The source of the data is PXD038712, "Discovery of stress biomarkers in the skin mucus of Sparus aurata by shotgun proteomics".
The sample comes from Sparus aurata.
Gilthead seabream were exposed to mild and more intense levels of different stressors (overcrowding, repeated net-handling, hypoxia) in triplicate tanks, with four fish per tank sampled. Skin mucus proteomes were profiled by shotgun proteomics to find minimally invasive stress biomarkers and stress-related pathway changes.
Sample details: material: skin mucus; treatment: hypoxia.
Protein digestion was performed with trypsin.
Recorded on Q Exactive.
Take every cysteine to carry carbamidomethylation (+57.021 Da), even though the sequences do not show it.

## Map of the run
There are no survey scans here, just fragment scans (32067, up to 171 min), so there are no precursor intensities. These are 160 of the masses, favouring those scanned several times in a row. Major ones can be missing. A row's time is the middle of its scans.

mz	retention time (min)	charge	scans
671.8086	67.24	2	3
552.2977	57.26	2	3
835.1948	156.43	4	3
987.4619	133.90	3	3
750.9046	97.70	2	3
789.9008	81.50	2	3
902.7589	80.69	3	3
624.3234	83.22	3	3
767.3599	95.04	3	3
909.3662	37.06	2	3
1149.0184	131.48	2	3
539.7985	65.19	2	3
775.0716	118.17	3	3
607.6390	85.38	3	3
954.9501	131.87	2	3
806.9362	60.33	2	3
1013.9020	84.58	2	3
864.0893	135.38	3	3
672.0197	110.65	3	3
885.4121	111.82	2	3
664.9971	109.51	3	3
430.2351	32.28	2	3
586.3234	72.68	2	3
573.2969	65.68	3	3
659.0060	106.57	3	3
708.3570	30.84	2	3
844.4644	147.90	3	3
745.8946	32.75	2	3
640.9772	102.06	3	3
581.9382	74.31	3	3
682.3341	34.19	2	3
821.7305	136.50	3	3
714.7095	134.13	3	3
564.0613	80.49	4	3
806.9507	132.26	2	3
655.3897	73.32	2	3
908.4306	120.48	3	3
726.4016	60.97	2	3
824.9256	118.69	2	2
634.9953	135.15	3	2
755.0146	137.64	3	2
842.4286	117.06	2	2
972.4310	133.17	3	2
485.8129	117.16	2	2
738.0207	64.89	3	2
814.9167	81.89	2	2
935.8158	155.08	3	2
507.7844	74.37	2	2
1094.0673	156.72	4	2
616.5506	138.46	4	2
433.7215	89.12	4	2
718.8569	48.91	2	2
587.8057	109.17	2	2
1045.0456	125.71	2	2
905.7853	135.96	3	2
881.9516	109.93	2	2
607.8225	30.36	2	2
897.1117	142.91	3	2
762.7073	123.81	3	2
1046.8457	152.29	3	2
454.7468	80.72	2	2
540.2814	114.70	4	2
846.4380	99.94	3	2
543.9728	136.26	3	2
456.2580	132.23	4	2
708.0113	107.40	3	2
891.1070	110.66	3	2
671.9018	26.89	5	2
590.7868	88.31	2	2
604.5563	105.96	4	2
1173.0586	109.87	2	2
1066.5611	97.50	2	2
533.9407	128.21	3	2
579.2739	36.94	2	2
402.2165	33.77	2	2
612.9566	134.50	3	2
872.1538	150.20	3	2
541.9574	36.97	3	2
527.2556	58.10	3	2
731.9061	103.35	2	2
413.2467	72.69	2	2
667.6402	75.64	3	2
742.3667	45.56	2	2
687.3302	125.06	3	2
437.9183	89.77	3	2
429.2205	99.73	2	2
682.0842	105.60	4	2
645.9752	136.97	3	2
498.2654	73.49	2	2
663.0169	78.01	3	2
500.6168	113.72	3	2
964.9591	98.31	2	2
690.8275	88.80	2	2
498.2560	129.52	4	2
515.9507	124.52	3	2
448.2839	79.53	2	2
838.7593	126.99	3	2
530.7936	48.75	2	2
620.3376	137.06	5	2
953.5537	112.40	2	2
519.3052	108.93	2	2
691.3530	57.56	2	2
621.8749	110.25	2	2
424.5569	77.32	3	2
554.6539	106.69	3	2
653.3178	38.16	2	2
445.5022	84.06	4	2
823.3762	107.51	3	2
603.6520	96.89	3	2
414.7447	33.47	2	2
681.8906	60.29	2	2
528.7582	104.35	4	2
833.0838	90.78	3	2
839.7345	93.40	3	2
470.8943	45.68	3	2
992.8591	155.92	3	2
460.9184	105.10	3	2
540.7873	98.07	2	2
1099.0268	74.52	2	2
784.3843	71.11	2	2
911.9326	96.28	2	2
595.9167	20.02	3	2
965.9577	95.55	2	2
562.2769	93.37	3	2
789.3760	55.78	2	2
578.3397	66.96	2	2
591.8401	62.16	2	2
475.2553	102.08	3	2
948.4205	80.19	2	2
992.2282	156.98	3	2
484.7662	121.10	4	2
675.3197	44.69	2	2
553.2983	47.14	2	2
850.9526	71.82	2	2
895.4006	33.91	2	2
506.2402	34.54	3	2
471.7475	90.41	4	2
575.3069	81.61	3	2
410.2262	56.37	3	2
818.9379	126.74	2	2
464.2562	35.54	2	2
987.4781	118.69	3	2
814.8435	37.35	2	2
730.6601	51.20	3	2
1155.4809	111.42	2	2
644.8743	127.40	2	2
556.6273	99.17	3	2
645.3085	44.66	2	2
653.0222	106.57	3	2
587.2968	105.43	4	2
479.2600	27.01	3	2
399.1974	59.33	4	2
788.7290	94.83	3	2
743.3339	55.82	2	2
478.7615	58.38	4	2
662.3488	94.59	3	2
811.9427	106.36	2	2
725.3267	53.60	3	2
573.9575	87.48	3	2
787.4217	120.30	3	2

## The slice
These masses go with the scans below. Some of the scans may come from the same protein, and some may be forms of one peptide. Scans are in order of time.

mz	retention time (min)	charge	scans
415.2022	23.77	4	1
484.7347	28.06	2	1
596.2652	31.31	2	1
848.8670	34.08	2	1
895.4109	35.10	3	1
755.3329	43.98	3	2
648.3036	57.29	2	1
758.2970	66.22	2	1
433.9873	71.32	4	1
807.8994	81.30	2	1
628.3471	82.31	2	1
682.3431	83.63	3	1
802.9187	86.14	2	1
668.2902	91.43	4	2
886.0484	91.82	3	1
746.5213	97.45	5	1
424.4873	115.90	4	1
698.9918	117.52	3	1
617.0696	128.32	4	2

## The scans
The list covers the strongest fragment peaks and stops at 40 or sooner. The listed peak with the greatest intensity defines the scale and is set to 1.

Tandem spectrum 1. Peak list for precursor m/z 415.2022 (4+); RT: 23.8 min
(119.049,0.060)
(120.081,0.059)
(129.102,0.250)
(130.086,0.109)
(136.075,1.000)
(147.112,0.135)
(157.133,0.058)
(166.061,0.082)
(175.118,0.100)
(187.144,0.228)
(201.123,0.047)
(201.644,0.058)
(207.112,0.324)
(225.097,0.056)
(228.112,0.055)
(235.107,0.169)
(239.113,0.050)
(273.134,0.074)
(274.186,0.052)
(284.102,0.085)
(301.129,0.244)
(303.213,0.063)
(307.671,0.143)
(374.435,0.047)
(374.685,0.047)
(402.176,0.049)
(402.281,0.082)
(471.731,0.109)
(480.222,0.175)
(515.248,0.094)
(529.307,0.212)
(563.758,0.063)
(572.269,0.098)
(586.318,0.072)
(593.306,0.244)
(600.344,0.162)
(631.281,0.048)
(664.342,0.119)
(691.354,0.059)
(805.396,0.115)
Potential peptides:
1) YHTINSHNCEVRK (near certain, 99%)
Interpreted peaks: y1-H2O at 129.102, y1-NH3 at 130.086, Imm-Y at 136.075, y1 at 147.112, y3^2 at 201.644, internal SH at 225.097, internal HT at 239.113, a2 at 273.134, b2 at 301.129, y2 at 303.213, y12^4 at 374.435, y12^4 13C at 374.685, b3 at 402.176, y3 at 402.281, y7^2 at 471.731, y8^2 at 515.248, y9-NH3^2 at 563.758, y9^2 at 572.269, y5 at 691.354, y6 at 805.396

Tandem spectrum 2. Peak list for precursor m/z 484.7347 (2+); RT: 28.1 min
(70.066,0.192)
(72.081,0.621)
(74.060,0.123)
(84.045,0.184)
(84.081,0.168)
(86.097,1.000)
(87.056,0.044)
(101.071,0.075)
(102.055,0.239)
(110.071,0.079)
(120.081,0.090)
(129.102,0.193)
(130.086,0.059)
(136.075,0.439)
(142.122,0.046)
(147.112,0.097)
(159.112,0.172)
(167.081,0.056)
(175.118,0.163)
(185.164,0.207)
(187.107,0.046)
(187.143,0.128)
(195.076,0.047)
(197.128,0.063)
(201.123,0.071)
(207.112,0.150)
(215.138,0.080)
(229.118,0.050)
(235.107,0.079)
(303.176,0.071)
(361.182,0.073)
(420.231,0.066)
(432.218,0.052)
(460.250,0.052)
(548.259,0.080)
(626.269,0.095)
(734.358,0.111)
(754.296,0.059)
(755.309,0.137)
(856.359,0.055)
Potential peptides:
1) YASVCVGGR (very likely, 90%)
Interpreted peaks: Imm-V at 72.081, Imm-Y at 136.075, y1 at 175.118, a2 at 207.112, b2 at 235.107, y5 at 548.259, y7 at 734.358

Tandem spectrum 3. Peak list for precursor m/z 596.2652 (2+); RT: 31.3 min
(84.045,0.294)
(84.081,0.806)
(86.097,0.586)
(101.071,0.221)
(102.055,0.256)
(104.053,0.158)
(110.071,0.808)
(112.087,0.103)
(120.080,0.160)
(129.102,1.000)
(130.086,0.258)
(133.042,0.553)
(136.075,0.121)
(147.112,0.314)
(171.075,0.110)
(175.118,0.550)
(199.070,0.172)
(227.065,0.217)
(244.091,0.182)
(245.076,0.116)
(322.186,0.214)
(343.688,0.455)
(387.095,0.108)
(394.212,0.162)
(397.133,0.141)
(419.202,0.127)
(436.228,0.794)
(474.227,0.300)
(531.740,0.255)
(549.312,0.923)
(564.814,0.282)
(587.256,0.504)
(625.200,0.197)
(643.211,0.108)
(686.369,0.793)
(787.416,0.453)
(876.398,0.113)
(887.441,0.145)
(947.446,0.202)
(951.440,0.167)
Potential peptides:
1) EDCTHINFR (near certain, 99%)
Interpreted peaks: Imm-E-H2O at 84.045, Imm-L/I at 86.097, a1 at 102.055, Imm-H at 110.071, Imm-R-NH3 at 112.087, Imm-F at 120.080, Imm-C(cam) at 133.042, y1 at 175.118, b2-H2O at 227.065, b2 at 245.076, y2 at 322.186, y5^2 at 343.688, b3-H2O at 387.095, y6^2 at 394.212, y3-NH3 at 419.202, y3 at 436.228, y7^2 at 474.227, y8^2 at 531.740, y4 at 549.312, prec-H2O^2 at 587.256, b5-H2O at 625.200, b5 at 643.211, y5 at 686.369, y6 at 787.416, y7 at 947.446

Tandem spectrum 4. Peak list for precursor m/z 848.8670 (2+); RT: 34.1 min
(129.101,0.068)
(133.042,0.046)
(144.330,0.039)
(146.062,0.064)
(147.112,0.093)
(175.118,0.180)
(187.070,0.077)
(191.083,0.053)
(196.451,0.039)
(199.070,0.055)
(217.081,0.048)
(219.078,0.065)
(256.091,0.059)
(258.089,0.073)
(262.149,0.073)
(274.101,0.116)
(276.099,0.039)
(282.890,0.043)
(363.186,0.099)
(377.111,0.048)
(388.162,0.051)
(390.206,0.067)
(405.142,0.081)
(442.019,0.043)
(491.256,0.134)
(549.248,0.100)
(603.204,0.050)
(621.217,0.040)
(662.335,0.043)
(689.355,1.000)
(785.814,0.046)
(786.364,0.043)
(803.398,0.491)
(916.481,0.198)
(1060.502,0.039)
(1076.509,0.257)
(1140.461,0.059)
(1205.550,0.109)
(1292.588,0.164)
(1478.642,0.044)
Potential peptides:
1) MSGESECLNPTTQSR (near certain, 99%)
Interpreted peaks: Imm-C(cam) at 133.042, y1 at 175.118, internal GE at 187.070, a2 at 191.083, internal ES-H2O at 199.070, internal ES at 217.081, b2 at 219.078, internal SGE-H2O at 256.091, b3-H2O at 258.089, y2 at 262.149, internal SGE at 274.101, b3 at 276.099, internal SEC at 377.111, internal CLN at 388.162, y3 at 390.206, b4 at 405.142, y4 at 491.256, b6-H2O at 603.204, b6 at 621.217, y6 at 689.355, y7-NH3 at 786.364, y7 at 803.398, y8 at 916.481, y9 at 1076.509, y10 at 1205.550, y11 at 1292.588, y13 at 1478.642

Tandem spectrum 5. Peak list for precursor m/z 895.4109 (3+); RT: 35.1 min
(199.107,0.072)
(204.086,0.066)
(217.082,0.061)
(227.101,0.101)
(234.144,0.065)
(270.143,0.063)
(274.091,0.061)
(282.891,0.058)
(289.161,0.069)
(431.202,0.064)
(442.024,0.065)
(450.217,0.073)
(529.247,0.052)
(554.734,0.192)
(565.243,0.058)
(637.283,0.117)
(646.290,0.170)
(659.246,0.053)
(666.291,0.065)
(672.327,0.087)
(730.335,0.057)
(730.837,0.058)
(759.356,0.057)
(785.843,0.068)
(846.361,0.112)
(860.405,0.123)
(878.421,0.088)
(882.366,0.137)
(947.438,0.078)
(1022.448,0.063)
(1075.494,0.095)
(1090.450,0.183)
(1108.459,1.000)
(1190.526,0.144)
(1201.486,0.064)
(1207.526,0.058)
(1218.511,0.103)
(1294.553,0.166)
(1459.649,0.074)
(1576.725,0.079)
Potential peptides:
1) VTRADESTSQDTVSVPESETDSESK (very likely, 90%)
Interpreted peaks: internal PE-CO at 199.107, internal ES at 217.082, internal PE at 227.101, y2 at 234.144, y4 at 450.217, b10-H2O^2 at 529.247, y10^2 at 554.734, y5 at 565.243, b12-H2O^2 at 637.283, b12^2 at 646.290, internal PESETD at 659.246, y6 at 666.291, b6 at 672.327, b14-H2O^2 at 730.335, b14-H2O^2 13C at 730.837, b7 at 759.356, b8 at 860.405, y8 at 882.366, b9 at 947.438, b10 at 1075.494, y10-H2O at 1090.450, y10 at 1108.459, b11 at 1190.526, y11 at 1207.526, y12 at 1294.553, b14-H2O at 1459.649, b15 at 1576.725

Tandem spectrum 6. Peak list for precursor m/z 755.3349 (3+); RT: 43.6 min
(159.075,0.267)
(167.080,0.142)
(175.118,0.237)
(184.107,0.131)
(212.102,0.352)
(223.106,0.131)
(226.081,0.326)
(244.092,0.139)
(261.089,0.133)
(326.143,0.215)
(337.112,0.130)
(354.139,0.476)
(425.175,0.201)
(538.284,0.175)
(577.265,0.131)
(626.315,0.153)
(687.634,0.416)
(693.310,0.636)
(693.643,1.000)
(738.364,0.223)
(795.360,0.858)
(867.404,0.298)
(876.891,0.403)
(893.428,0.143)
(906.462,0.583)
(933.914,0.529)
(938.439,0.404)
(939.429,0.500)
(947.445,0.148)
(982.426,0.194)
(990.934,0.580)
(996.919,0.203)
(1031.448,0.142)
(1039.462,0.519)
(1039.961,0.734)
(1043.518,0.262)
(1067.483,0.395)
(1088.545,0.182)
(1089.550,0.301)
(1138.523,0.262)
Potential peptides:
1) GEPNNYGGQREDCTHINFR (very likely, 90%)
Interpreted peaks: a2 at 159.075, y1 at 175.118, internal PNN at 326.143, y17^3 at 693.310, y17^3 13C at 693.643, y13^2 at 795.360, y14^2 at 876.891, y15^2 at 933.914, y7 at 947.445, y16-NH3^2 at 982.426, y16^2 at 990.934, y17^2 at 1039.462, y17^2 13C at 1039.961

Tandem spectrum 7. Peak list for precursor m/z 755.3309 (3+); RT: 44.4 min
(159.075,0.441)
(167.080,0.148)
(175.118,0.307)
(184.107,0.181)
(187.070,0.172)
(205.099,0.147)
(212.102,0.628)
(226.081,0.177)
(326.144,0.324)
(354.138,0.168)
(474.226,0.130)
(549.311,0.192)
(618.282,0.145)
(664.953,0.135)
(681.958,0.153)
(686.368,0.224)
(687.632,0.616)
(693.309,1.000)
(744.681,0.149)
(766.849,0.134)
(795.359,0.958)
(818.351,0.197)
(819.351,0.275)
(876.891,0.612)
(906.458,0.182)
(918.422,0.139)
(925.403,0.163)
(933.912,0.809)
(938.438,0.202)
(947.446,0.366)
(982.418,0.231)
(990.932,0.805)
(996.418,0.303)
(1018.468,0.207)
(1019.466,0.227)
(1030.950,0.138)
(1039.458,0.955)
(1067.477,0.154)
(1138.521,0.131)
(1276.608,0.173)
The same precursor as scan 6. Shared peaks include scan 6's y1, y7, y13^2, y14^2, y15^2, y16^2, y17^2 and y17^3.
Potential peptides:
1) GEPNNYGGQREDCTHINFR (very likely, 90%)
Interpreted peaks: a2 at 159.075, y1 at 175.118, internal PN-CO at 184.107, b2 at 187.070, internal PN at 212.102, internal PNN at 326.144, y7^2 at 474.226, y4 at 549.311, y5 at 686.368, y17^3 at 693.309, y12^2 at 766.849, y13^2 at 795.359, y14^2 at 876.891, y15-NH3^2 at 925.403, y15^2 at 933.912, y7 at 947.446, y16-NH3^2 at 982.418, y16^2 at 990.932, y17-NH3^2 at 1030.950, y17^2 at 1039.458

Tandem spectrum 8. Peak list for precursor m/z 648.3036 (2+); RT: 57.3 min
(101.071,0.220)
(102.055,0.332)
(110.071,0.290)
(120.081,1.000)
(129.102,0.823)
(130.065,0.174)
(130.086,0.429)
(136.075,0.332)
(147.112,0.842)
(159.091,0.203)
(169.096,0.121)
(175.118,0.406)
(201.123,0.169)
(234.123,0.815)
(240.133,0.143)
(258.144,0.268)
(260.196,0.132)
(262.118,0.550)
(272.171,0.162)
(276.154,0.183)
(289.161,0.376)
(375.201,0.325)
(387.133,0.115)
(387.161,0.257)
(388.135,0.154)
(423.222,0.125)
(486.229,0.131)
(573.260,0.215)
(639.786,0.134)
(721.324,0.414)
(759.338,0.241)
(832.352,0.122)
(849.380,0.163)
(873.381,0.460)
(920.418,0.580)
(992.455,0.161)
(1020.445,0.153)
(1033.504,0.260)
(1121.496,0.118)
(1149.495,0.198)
Potential peptides:
1) RDDVSWNFEK (near certain, 99%)
Interpreted peaks: Imm-E at 102.055, Imm-F at 120.081, y1-H2O at 129.102, y1-NH3 at 130.086, y1 at 147.112, Imm-W at 159.091, internal NF-CO at 234.123, y2-H2O at 258.144, internal NF at 262.118, y2 at 276.154, b3 at 387.161, y3 at 423.222, b4 at 486.229, b5 at 573.260, prec-NH3^2 at 639.786, b6 at 759.338, b7 at 873.381, a8 at 992.455, b8 at 1020.445, a9 at 1121.496, b9 at 1149.495

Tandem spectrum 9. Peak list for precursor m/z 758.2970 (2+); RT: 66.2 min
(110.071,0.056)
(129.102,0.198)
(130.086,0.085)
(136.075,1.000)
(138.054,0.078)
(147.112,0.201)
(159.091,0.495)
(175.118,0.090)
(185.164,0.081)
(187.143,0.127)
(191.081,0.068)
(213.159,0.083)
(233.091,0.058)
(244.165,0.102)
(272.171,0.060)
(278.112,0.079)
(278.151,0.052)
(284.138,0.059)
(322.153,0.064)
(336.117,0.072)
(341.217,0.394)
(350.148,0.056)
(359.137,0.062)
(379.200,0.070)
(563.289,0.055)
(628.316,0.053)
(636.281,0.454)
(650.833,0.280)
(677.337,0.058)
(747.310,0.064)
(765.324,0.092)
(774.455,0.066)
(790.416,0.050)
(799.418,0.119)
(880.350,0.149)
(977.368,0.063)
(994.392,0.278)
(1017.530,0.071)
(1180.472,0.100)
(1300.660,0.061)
Potential peptides:
1) GDYWNDEPCTMK (near certain, 99%)
Interpreted peaks: y1-H2O at 129.102, y1-NH3 at 130.086, Imm-Y at 136.075, y1 at 147.112, Imm-W at 159.091, y2 at 278.151, internal YW-CO at 322.153, b3 at 336.117, internal YW at 350.148, internal PCT at 359.137, y3 at 379.200, y5 at 636.281, y6-H2O at 747.310, y6 at 765.324, y7 at 880.350, b8 at 977.368, y8 at 994.392, y9 at 1180.472

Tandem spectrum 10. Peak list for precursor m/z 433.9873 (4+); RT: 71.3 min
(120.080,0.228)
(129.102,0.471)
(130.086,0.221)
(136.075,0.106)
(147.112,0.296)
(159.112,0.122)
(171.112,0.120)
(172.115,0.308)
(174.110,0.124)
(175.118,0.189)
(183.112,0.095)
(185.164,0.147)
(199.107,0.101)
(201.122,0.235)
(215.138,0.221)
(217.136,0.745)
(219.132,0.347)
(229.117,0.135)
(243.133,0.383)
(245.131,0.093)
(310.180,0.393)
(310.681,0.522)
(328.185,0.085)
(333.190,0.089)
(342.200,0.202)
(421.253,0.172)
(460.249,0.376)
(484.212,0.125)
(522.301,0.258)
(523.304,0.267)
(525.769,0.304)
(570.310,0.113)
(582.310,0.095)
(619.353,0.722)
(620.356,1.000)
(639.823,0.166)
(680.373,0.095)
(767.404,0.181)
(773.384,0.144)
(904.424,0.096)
Potential peptides:
1) IEVIDIMTDRNTGKK (near certain, 99%)
Interpreted peaks: y1-H2O at 129.102, y1-NH3 at 130.086, y1 at 147.112, y5^3 at 183.112, a2 at 215.138, b2 at 243.133, internal VID at 328.185, b3 at 342.200, y8^2 at 460.249, y9^2 at 525.769, b5 at 570.310, y10^2 at 582.310, y11^2 at 639.823

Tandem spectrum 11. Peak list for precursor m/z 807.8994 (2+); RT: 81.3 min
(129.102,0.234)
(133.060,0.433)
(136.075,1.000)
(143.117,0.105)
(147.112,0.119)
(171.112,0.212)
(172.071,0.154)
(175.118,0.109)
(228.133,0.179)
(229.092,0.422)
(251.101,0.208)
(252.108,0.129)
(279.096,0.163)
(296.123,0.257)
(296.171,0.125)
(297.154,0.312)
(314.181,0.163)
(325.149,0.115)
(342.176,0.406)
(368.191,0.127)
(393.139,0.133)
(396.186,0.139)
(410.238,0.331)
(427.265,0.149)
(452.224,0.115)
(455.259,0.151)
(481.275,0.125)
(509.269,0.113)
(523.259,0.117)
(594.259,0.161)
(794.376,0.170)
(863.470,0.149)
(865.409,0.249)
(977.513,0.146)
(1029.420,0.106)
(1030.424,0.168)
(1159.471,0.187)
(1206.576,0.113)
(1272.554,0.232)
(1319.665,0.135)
Potential peptides:
1) LGGNLASIHNINDYN (near certain, 99%)
Interpreted peaks: y1 at 133.060, Imm-Y at 136.075, a2 at 143.117, b2 at 171.112, internal GN at 172.071, b3 at 228.133, internal GGN at 229.092, internal HN at 252.108, y2-NH3 at 279.096, y2 at 296.123, a4 at 314.181, b4-NH3 at 325.149, b4 at 342.176, y3-H2O at 393.139, a5 at 427.265, internal SIHN at 452.224, b5 at 455.259, b6-NH3 at 509.269, b9 at 863.470, b10 at 977.513, b13 at 1319.665

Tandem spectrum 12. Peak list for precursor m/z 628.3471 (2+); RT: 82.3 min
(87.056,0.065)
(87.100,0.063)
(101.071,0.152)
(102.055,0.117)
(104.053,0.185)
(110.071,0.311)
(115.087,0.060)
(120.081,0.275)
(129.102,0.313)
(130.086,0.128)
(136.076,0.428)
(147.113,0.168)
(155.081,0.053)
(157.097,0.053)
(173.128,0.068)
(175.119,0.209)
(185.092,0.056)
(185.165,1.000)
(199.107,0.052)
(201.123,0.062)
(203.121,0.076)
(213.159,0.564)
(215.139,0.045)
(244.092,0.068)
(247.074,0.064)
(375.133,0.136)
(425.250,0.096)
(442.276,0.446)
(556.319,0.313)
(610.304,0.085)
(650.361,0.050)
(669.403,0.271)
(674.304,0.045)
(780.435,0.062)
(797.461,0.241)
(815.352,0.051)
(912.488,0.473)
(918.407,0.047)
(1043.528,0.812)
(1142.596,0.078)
Potential peptides:
1) IVMDQLNPGLR (near certain, 99%)
Interpreted peaks: Imm-N at 87.056, Imm-Q at 101.071, Imm-M at 104.053, internal PG at 155.081, y1 at 175.119, a2 at 185.165, b2 at 213.159, internal DQ at 244.092, internal MD at 247.074, internal MDQ at 375.133, y4-NH3 at 425.250, y4 at 442.276, y5 at 556.319, y6 at 669.403, y7-NH3 at 780.435, y7 at 797.461, y8 at 912.488, y9 at 1043.528, y10 at 1142.596

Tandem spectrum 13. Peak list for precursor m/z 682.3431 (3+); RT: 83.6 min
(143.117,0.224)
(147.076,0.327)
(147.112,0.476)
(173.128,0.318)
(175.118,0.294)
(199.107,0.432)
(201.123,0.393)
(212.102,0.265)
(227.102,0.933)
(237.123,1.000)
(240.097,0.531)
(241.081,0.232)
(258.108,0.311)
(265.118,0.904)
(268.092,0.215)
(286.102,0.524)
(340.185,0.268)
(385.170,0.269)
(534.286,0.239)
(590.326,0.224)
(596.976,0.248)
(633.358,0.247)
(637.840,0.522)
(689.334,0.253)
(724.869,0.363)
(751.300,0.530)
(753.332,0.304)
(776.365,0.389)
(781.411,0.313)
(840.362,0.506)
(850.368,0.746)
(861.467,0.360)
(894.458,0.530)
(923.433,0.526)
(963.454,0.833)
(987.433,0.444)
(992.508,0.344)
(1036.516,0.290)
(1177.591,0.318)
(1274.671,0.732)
Potential peptides:
1) EQPELSSPAEETLRPFSK (very likely, 90%)
Interpreted peaks: y1 at 147.112, b2-H2O at 240.097, b2-NH3 at 241.081, b2 at 258.108, internal PEL at 340.185, internal SPAE at 385.170, y11^2 at 637.840, y13^2 at 724.869, b7-H2O at 753.332, y14^2 at 781.411, y16^2 at 894.458, y11 at 1274.671

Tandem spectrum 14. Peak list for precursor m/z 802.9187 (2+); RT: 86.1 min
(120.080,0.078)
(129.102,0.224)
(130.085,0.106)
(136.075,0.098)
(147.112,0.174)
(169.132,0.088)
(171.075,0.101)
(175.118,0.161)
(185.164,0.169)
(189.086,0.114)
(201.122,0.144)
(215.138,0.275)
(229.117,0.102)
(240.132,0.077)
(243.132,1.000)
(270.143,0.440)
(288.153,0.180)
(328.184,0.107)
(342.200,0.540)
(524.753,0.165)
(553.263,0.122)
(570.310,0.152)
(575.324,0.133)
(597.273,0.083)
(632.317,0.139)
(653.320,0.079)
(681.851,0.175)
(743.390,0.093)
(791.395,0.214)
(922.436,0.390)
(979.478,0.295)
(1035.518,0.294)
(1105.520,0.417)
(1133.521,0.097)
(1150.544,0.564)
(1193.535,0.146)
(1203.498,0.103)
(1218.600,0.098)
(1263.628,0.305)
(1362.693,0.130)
Against scan 10, this peptide measures about 128.10 Da lighter. Recurring here: scan 10's b2, b3, b5 and y1.
Potential peptides:
1) IEVIDIMTDRNTGK (near certain, 99%)
Interpreted peaks: y1-H2O at 129.102, y1-NH3 at 130.085, y1 at 147.112, internal EV-CO at 201.122, a2 at 215.138, internal EV at 229.117, b2 at 243.132, y3-NH3 at 288.153, internal VID at 328.184, b3 at 342.200, b5 at 570.310, y5 at 575.324, y11^2 at 632.317, y12^2 at 681.851, y7 at 791.395, y8 at 922.436, y9 at 1035.518, y10-NH3 at 1133.521, y10 at 1150.544, y11 at 1263.628, y12 at 1362.693

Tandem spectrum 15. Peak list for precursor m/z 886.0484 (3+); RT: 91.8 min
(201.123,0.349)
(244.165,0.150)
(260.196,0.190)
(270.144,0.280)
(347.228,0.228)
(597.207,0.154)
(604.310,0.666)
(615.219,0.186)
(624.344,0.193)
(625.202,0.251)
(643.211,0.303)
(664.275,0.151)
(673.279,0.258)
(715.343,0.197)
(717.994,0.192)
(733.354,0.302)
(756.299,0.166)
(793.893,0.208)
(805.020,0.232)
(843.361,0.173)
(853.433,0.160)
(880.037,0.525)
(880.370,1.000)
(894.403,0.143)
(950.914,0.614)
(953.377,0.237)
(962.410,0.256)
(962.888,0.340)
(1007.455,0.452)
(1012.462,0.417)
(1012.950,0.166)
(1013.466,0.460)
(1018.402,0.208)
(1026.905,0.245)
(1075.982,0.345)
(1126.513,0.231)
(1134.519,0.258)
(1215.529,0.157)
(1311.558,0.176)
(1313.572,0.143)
Against scan 3, this peptide measures about 1464.61 Da heavier. Shared peaks include that scan's b5. Moved by the same mass, divided by the ion's charge: scan 3's y5^2 to 1075.982 (y17^2 here), y6^2 to 1126.513 (y18^2 here).
Potential peptides:
1) EDCTHINFRGDYWNDEPCSLK (near certain, 99%)
Interpreted peaks: internal SL at 201.123, y2 at 260.196, y3 at 347.228, y5 at 604.310, a5 at 615.219, b5-H2O at 625.202, b5 at 643.211, b11-H2O^2 at 664.275, b11^2 at 673.279, y6-H2O at 715.343, y6 at 733.354, b6 at 756.299, prec-H2O^3 at 880.037, prec-NH3^3 at 880.370, y15^2 at 950.914, b15-H2O^2 at 953.377, y8 at 962.410, y16^2 at 1007.455, b16-NH3^2 at 1018.402, b16^2 at 1026.905, y17^2 at 1075.982, y18^2 at 1126.513, y10 at 1311.558

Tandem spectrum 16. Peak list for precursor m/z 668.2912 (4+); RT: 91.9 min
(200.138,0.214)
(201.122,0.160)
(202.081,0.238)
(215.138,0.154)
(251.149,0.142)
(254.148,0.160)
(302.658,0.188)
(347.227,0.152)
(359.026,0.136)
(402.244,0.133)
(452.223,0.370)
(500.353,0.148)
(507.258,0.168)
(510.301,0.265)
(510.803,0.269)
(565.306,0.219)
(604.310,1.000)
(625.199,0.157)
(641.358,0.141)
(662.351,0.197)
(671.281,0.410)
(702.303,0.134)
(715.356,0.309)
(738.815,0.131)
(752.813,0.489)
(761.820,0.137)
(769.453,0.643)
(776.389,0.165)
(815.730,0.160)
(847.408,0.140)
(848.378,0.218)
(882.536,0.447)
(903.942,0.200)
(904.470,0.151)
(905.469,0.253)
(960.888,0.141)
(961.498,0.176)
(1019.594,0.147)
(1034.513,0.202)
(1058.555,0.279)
Potential peptides:
1) EDCTHINFRGEYWNDEPCSLK (very likely, 90%)
Interpreted peaks: y5^2 at 302.658, y3 at 347.227, y4 at 507.258, y5 at 604.310, b5-H2O at 625.199, b11-H2O^2 at 671.281, b12-H2O^2 at 752.813, b12^2 at 761.820, y7 at 848.378, b15-NH3^2 at 960.888

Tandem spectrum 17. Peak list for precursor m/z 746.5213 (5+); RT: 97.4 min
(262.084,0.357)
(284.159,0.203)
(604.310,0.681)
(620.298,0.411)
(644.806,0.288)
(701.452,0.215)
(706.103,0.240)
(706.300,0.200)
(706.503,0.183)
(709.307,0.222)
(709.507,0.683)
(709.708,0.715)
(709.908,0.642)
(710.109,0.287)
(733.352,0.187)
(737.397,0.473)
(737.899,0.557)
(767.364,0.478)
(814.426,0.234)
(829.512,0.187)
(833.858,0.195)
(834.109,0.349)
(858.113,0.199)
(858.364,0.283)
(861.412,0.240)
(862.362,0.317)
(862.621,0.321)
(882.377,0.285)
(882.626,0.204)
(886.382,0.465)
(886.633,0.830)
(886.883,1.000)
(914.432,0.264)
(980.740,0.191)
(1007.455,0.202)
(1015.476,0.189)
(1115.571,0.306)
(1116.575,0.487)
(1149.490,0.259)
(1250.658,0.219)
Compared with scan 15, the neutral mass is about 1072.45 Da heavier. The peaks in common include that scan's y5, y6 and y16^2.
Potential peptides:
1) GEPNNYGGQREDCTHINFRGDYWNDEPCSLK (toss-up, 60%)
Interpreted peaks: y5 at 604.310, y29^5 at 709.307, y29^5 13C at 709.507, y29^5 13C2 at 709.708, y29^5 13C3 at 709.908, y6 at 733.352, y16^2 at 1007.455

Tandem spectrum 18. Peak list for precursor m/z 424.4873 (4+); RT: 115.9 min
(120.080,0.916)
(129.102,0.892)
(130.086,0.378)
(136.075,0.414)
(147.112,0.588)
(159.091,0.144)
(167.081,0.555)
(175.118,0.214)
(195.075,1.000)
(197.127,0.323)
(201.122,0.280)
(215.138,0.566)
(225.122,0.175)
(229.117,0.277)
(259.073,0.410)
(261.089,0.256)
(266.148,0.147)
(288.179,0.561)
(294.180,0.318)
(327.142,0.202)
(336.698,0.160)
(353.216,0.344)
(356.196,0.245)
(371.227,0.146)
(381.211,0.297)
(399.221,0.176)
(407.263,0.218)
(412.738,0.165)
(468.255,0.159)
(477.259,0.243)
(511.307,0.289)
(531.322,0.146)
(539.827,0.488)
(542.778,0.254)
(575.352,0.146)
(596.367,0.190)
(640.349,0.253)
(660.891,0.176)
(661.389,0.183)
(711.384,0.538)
Potential peptides:
1) ELGVVLMEIAEAHRK (near certain, 99%)
Interpreted peaks: y1-H2O at 129.102, y1-NH3 at 130.086, y1 at 147.112, a2 at 215.138, b2-H2O at 225.122, y6^2 at 356.196, a4 at 371.227, b4-H2O at 381.211, b4 at 399.221, y7^2 at 412.738, y8-H2O^2 at 468.255, y8^2 at 477.259, y4 at 511.307, y9^2 at 542.778, y5 at 640.349, y6 at 711.384

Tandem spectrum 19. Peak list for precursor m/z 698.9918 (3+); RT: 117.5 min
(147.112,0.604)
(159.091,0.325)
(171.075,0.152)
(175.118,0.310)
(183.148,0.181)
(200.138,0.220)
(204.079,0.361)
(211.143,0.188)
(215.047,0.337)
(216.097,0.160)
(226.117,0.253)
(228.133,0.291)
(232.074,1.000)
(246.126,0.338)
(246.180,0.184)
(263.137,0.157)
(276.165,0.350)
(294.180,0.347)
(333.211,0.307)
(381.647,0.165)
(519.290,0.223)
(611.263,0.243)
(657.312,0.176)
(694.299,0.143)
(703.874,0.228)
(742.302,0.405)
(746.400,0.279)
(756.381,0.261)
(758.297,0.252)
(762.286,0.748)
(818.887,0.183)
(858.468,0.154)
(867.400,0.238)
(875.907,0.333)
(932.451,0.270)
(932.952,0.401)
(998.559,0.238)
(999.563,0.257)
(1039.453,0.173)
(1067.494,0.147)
Potential peptides:
1) ACINTFFDHQDQVWSVK (very likely, 90%)
Interpreted peaks: y1 at 147.112, Imm-W at 159.091, a2 at 204.079, b2 at 232.074, y2 at 246.180, y3 at 333.211, y4 at 519.290, y13^2 at 818.887, y14-NH3^2 at 867.400, y14^2 at 875.907, y15^2 at 932.451, y15^2 13C at 932.952

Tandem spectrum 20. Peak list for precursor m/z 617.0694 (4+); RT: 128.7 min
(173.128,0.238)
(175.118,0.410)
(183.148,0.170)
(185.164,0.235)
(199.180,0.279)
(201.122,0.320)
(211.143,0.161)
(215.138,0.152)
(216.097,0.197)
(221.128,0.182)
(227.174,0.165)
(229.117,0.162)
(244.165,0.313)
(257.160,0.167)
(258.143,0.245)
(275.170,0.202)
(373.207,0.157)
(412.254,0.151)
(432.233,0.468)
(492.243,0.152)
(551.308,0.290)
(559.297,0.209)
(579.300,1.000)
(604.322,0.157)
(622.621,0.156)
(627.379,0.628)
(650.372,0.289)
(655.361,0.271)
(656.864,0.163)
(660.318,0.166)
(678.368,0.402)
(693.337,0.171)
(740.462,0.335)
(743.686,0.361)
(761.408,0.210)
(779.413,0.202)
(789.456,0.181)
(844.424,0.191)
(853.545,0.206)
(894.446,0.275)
Potential peptides:
1) RGFAFVTFDDHDSVDRIVIQK (very likely, 90%)
Interpreted peaks: y4^2 at 244.165, y2-H2O at 257.160, y2-NH3 at 258.143, y2 at 275.170, b4 at 432.233, a5 at 551.308, b5 at 579.300, b16^3 at 622.621, a6 at 650.372, y11^2 at 655.361, b17^3 at 660.318, b6 at 678.368, b18^3 at 693.337, b7-H2O at 761.408, b7 at 779.413, y15^2 at 894.446

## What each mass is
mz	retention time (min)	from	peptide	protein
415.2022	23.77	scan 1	YHTINSHNCEVRK	HNRNPA1L2
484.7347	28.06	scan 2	YASVCVGGR	Galactose-specific lectin nattectin-like (A0A671YZS4)
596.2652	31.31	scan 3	EDCTHINFR	Galactose-specific lectin nattectin-like (A0A671YZS4)
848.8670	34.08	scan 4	MSGESECLNPTTQSR	SLK
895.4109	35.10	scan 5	VTRADESTSQDTVSVPESETDSESK	SLK
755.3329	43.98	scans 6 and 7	GEPNNYGGQREDCTHINFR	Galactose-specific lectin nattectin-like (A0A671YZS4)
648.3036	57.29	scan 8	RDDVSWNFEK	Uncharacterized protein (A0ACD6B6X9)
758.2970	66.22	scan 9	GDYWNDEPCTMK	a variant or close relative of Galactose-specific lectin nattectin-like (A0A671YZS4)
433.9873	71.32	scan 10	IEVIDIMTDRNTGKK	HNRNPA1L2
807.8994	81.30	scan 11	LGGNLASIHNINDYN	Galactose-specific lectin nattectin-like (A0A671YZS4)
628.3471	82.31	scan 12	IVMDQLNPGLR	BAIAP2L1
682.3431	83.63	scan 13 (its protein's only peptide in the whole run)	EQPELSSPAEETLRPFSK	il1fma (rests on one peptide)
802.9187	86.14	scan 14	IEVIDIMTDRNTGK	HNRNPA1L2
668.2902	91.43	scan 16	EDCTHINFRGEYWNDEPCSLK	a variant or close relative of Galactose-specific lectin nattectin-like (A0A671YZS4)
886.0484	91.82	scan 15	EDCTHINFRGDYWNDEPCSLK	Galactose-specific lectin nattectin-like (A0A671YZS4)
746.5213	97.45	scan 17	GEPNNYGGQREDCTHINFRGDYWNDEPCSLK (uncertain)	Galactose-specific lectin nattectin-like (A0A671YZS4), if the peptide is right
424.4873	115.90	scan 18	ELGVVLMEIAEAHRK	BAIAP2L1
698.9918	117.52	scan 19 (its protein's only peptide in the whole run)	ACINTFFDHQDQVWSVK	SKIC8 (rests on one peptide)
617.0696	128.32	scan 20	RGFAFVTFDDHDSVDRIVIQK	HNRNPA1L2

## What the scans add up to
- Scans 1, 10, 14 and 20: 4 peptides of Heterogeneous nuclear ribonucleoprotein A1b (HNRNPA1L2, A0A671X7L2). These scans cover residues 130-178 of its 344 residues.
- Scans 2, 3, 6, 7, 9, 11, 15 and 16: 7 peptides of Galactose-specific lectin nattectin-like (LOC115585363, A0A671YZS4) or of its close relatives. Scan 17 may belong here too.
- Scans 4 and 5: 2 peptides of non-specific serine/threonine protein kinase (SLK, A0A671WEK7). These scans cover residues 673-697 and 1175-1189 of its 1204 residues.
- Scans 12 and 18: 2 peptides of BAR/IMD domain-containing adapter protein 2-like 1 (BAIAP2L1, A0A671W163). These scans cover residues 18-28 and 70-84 of its 476 residues.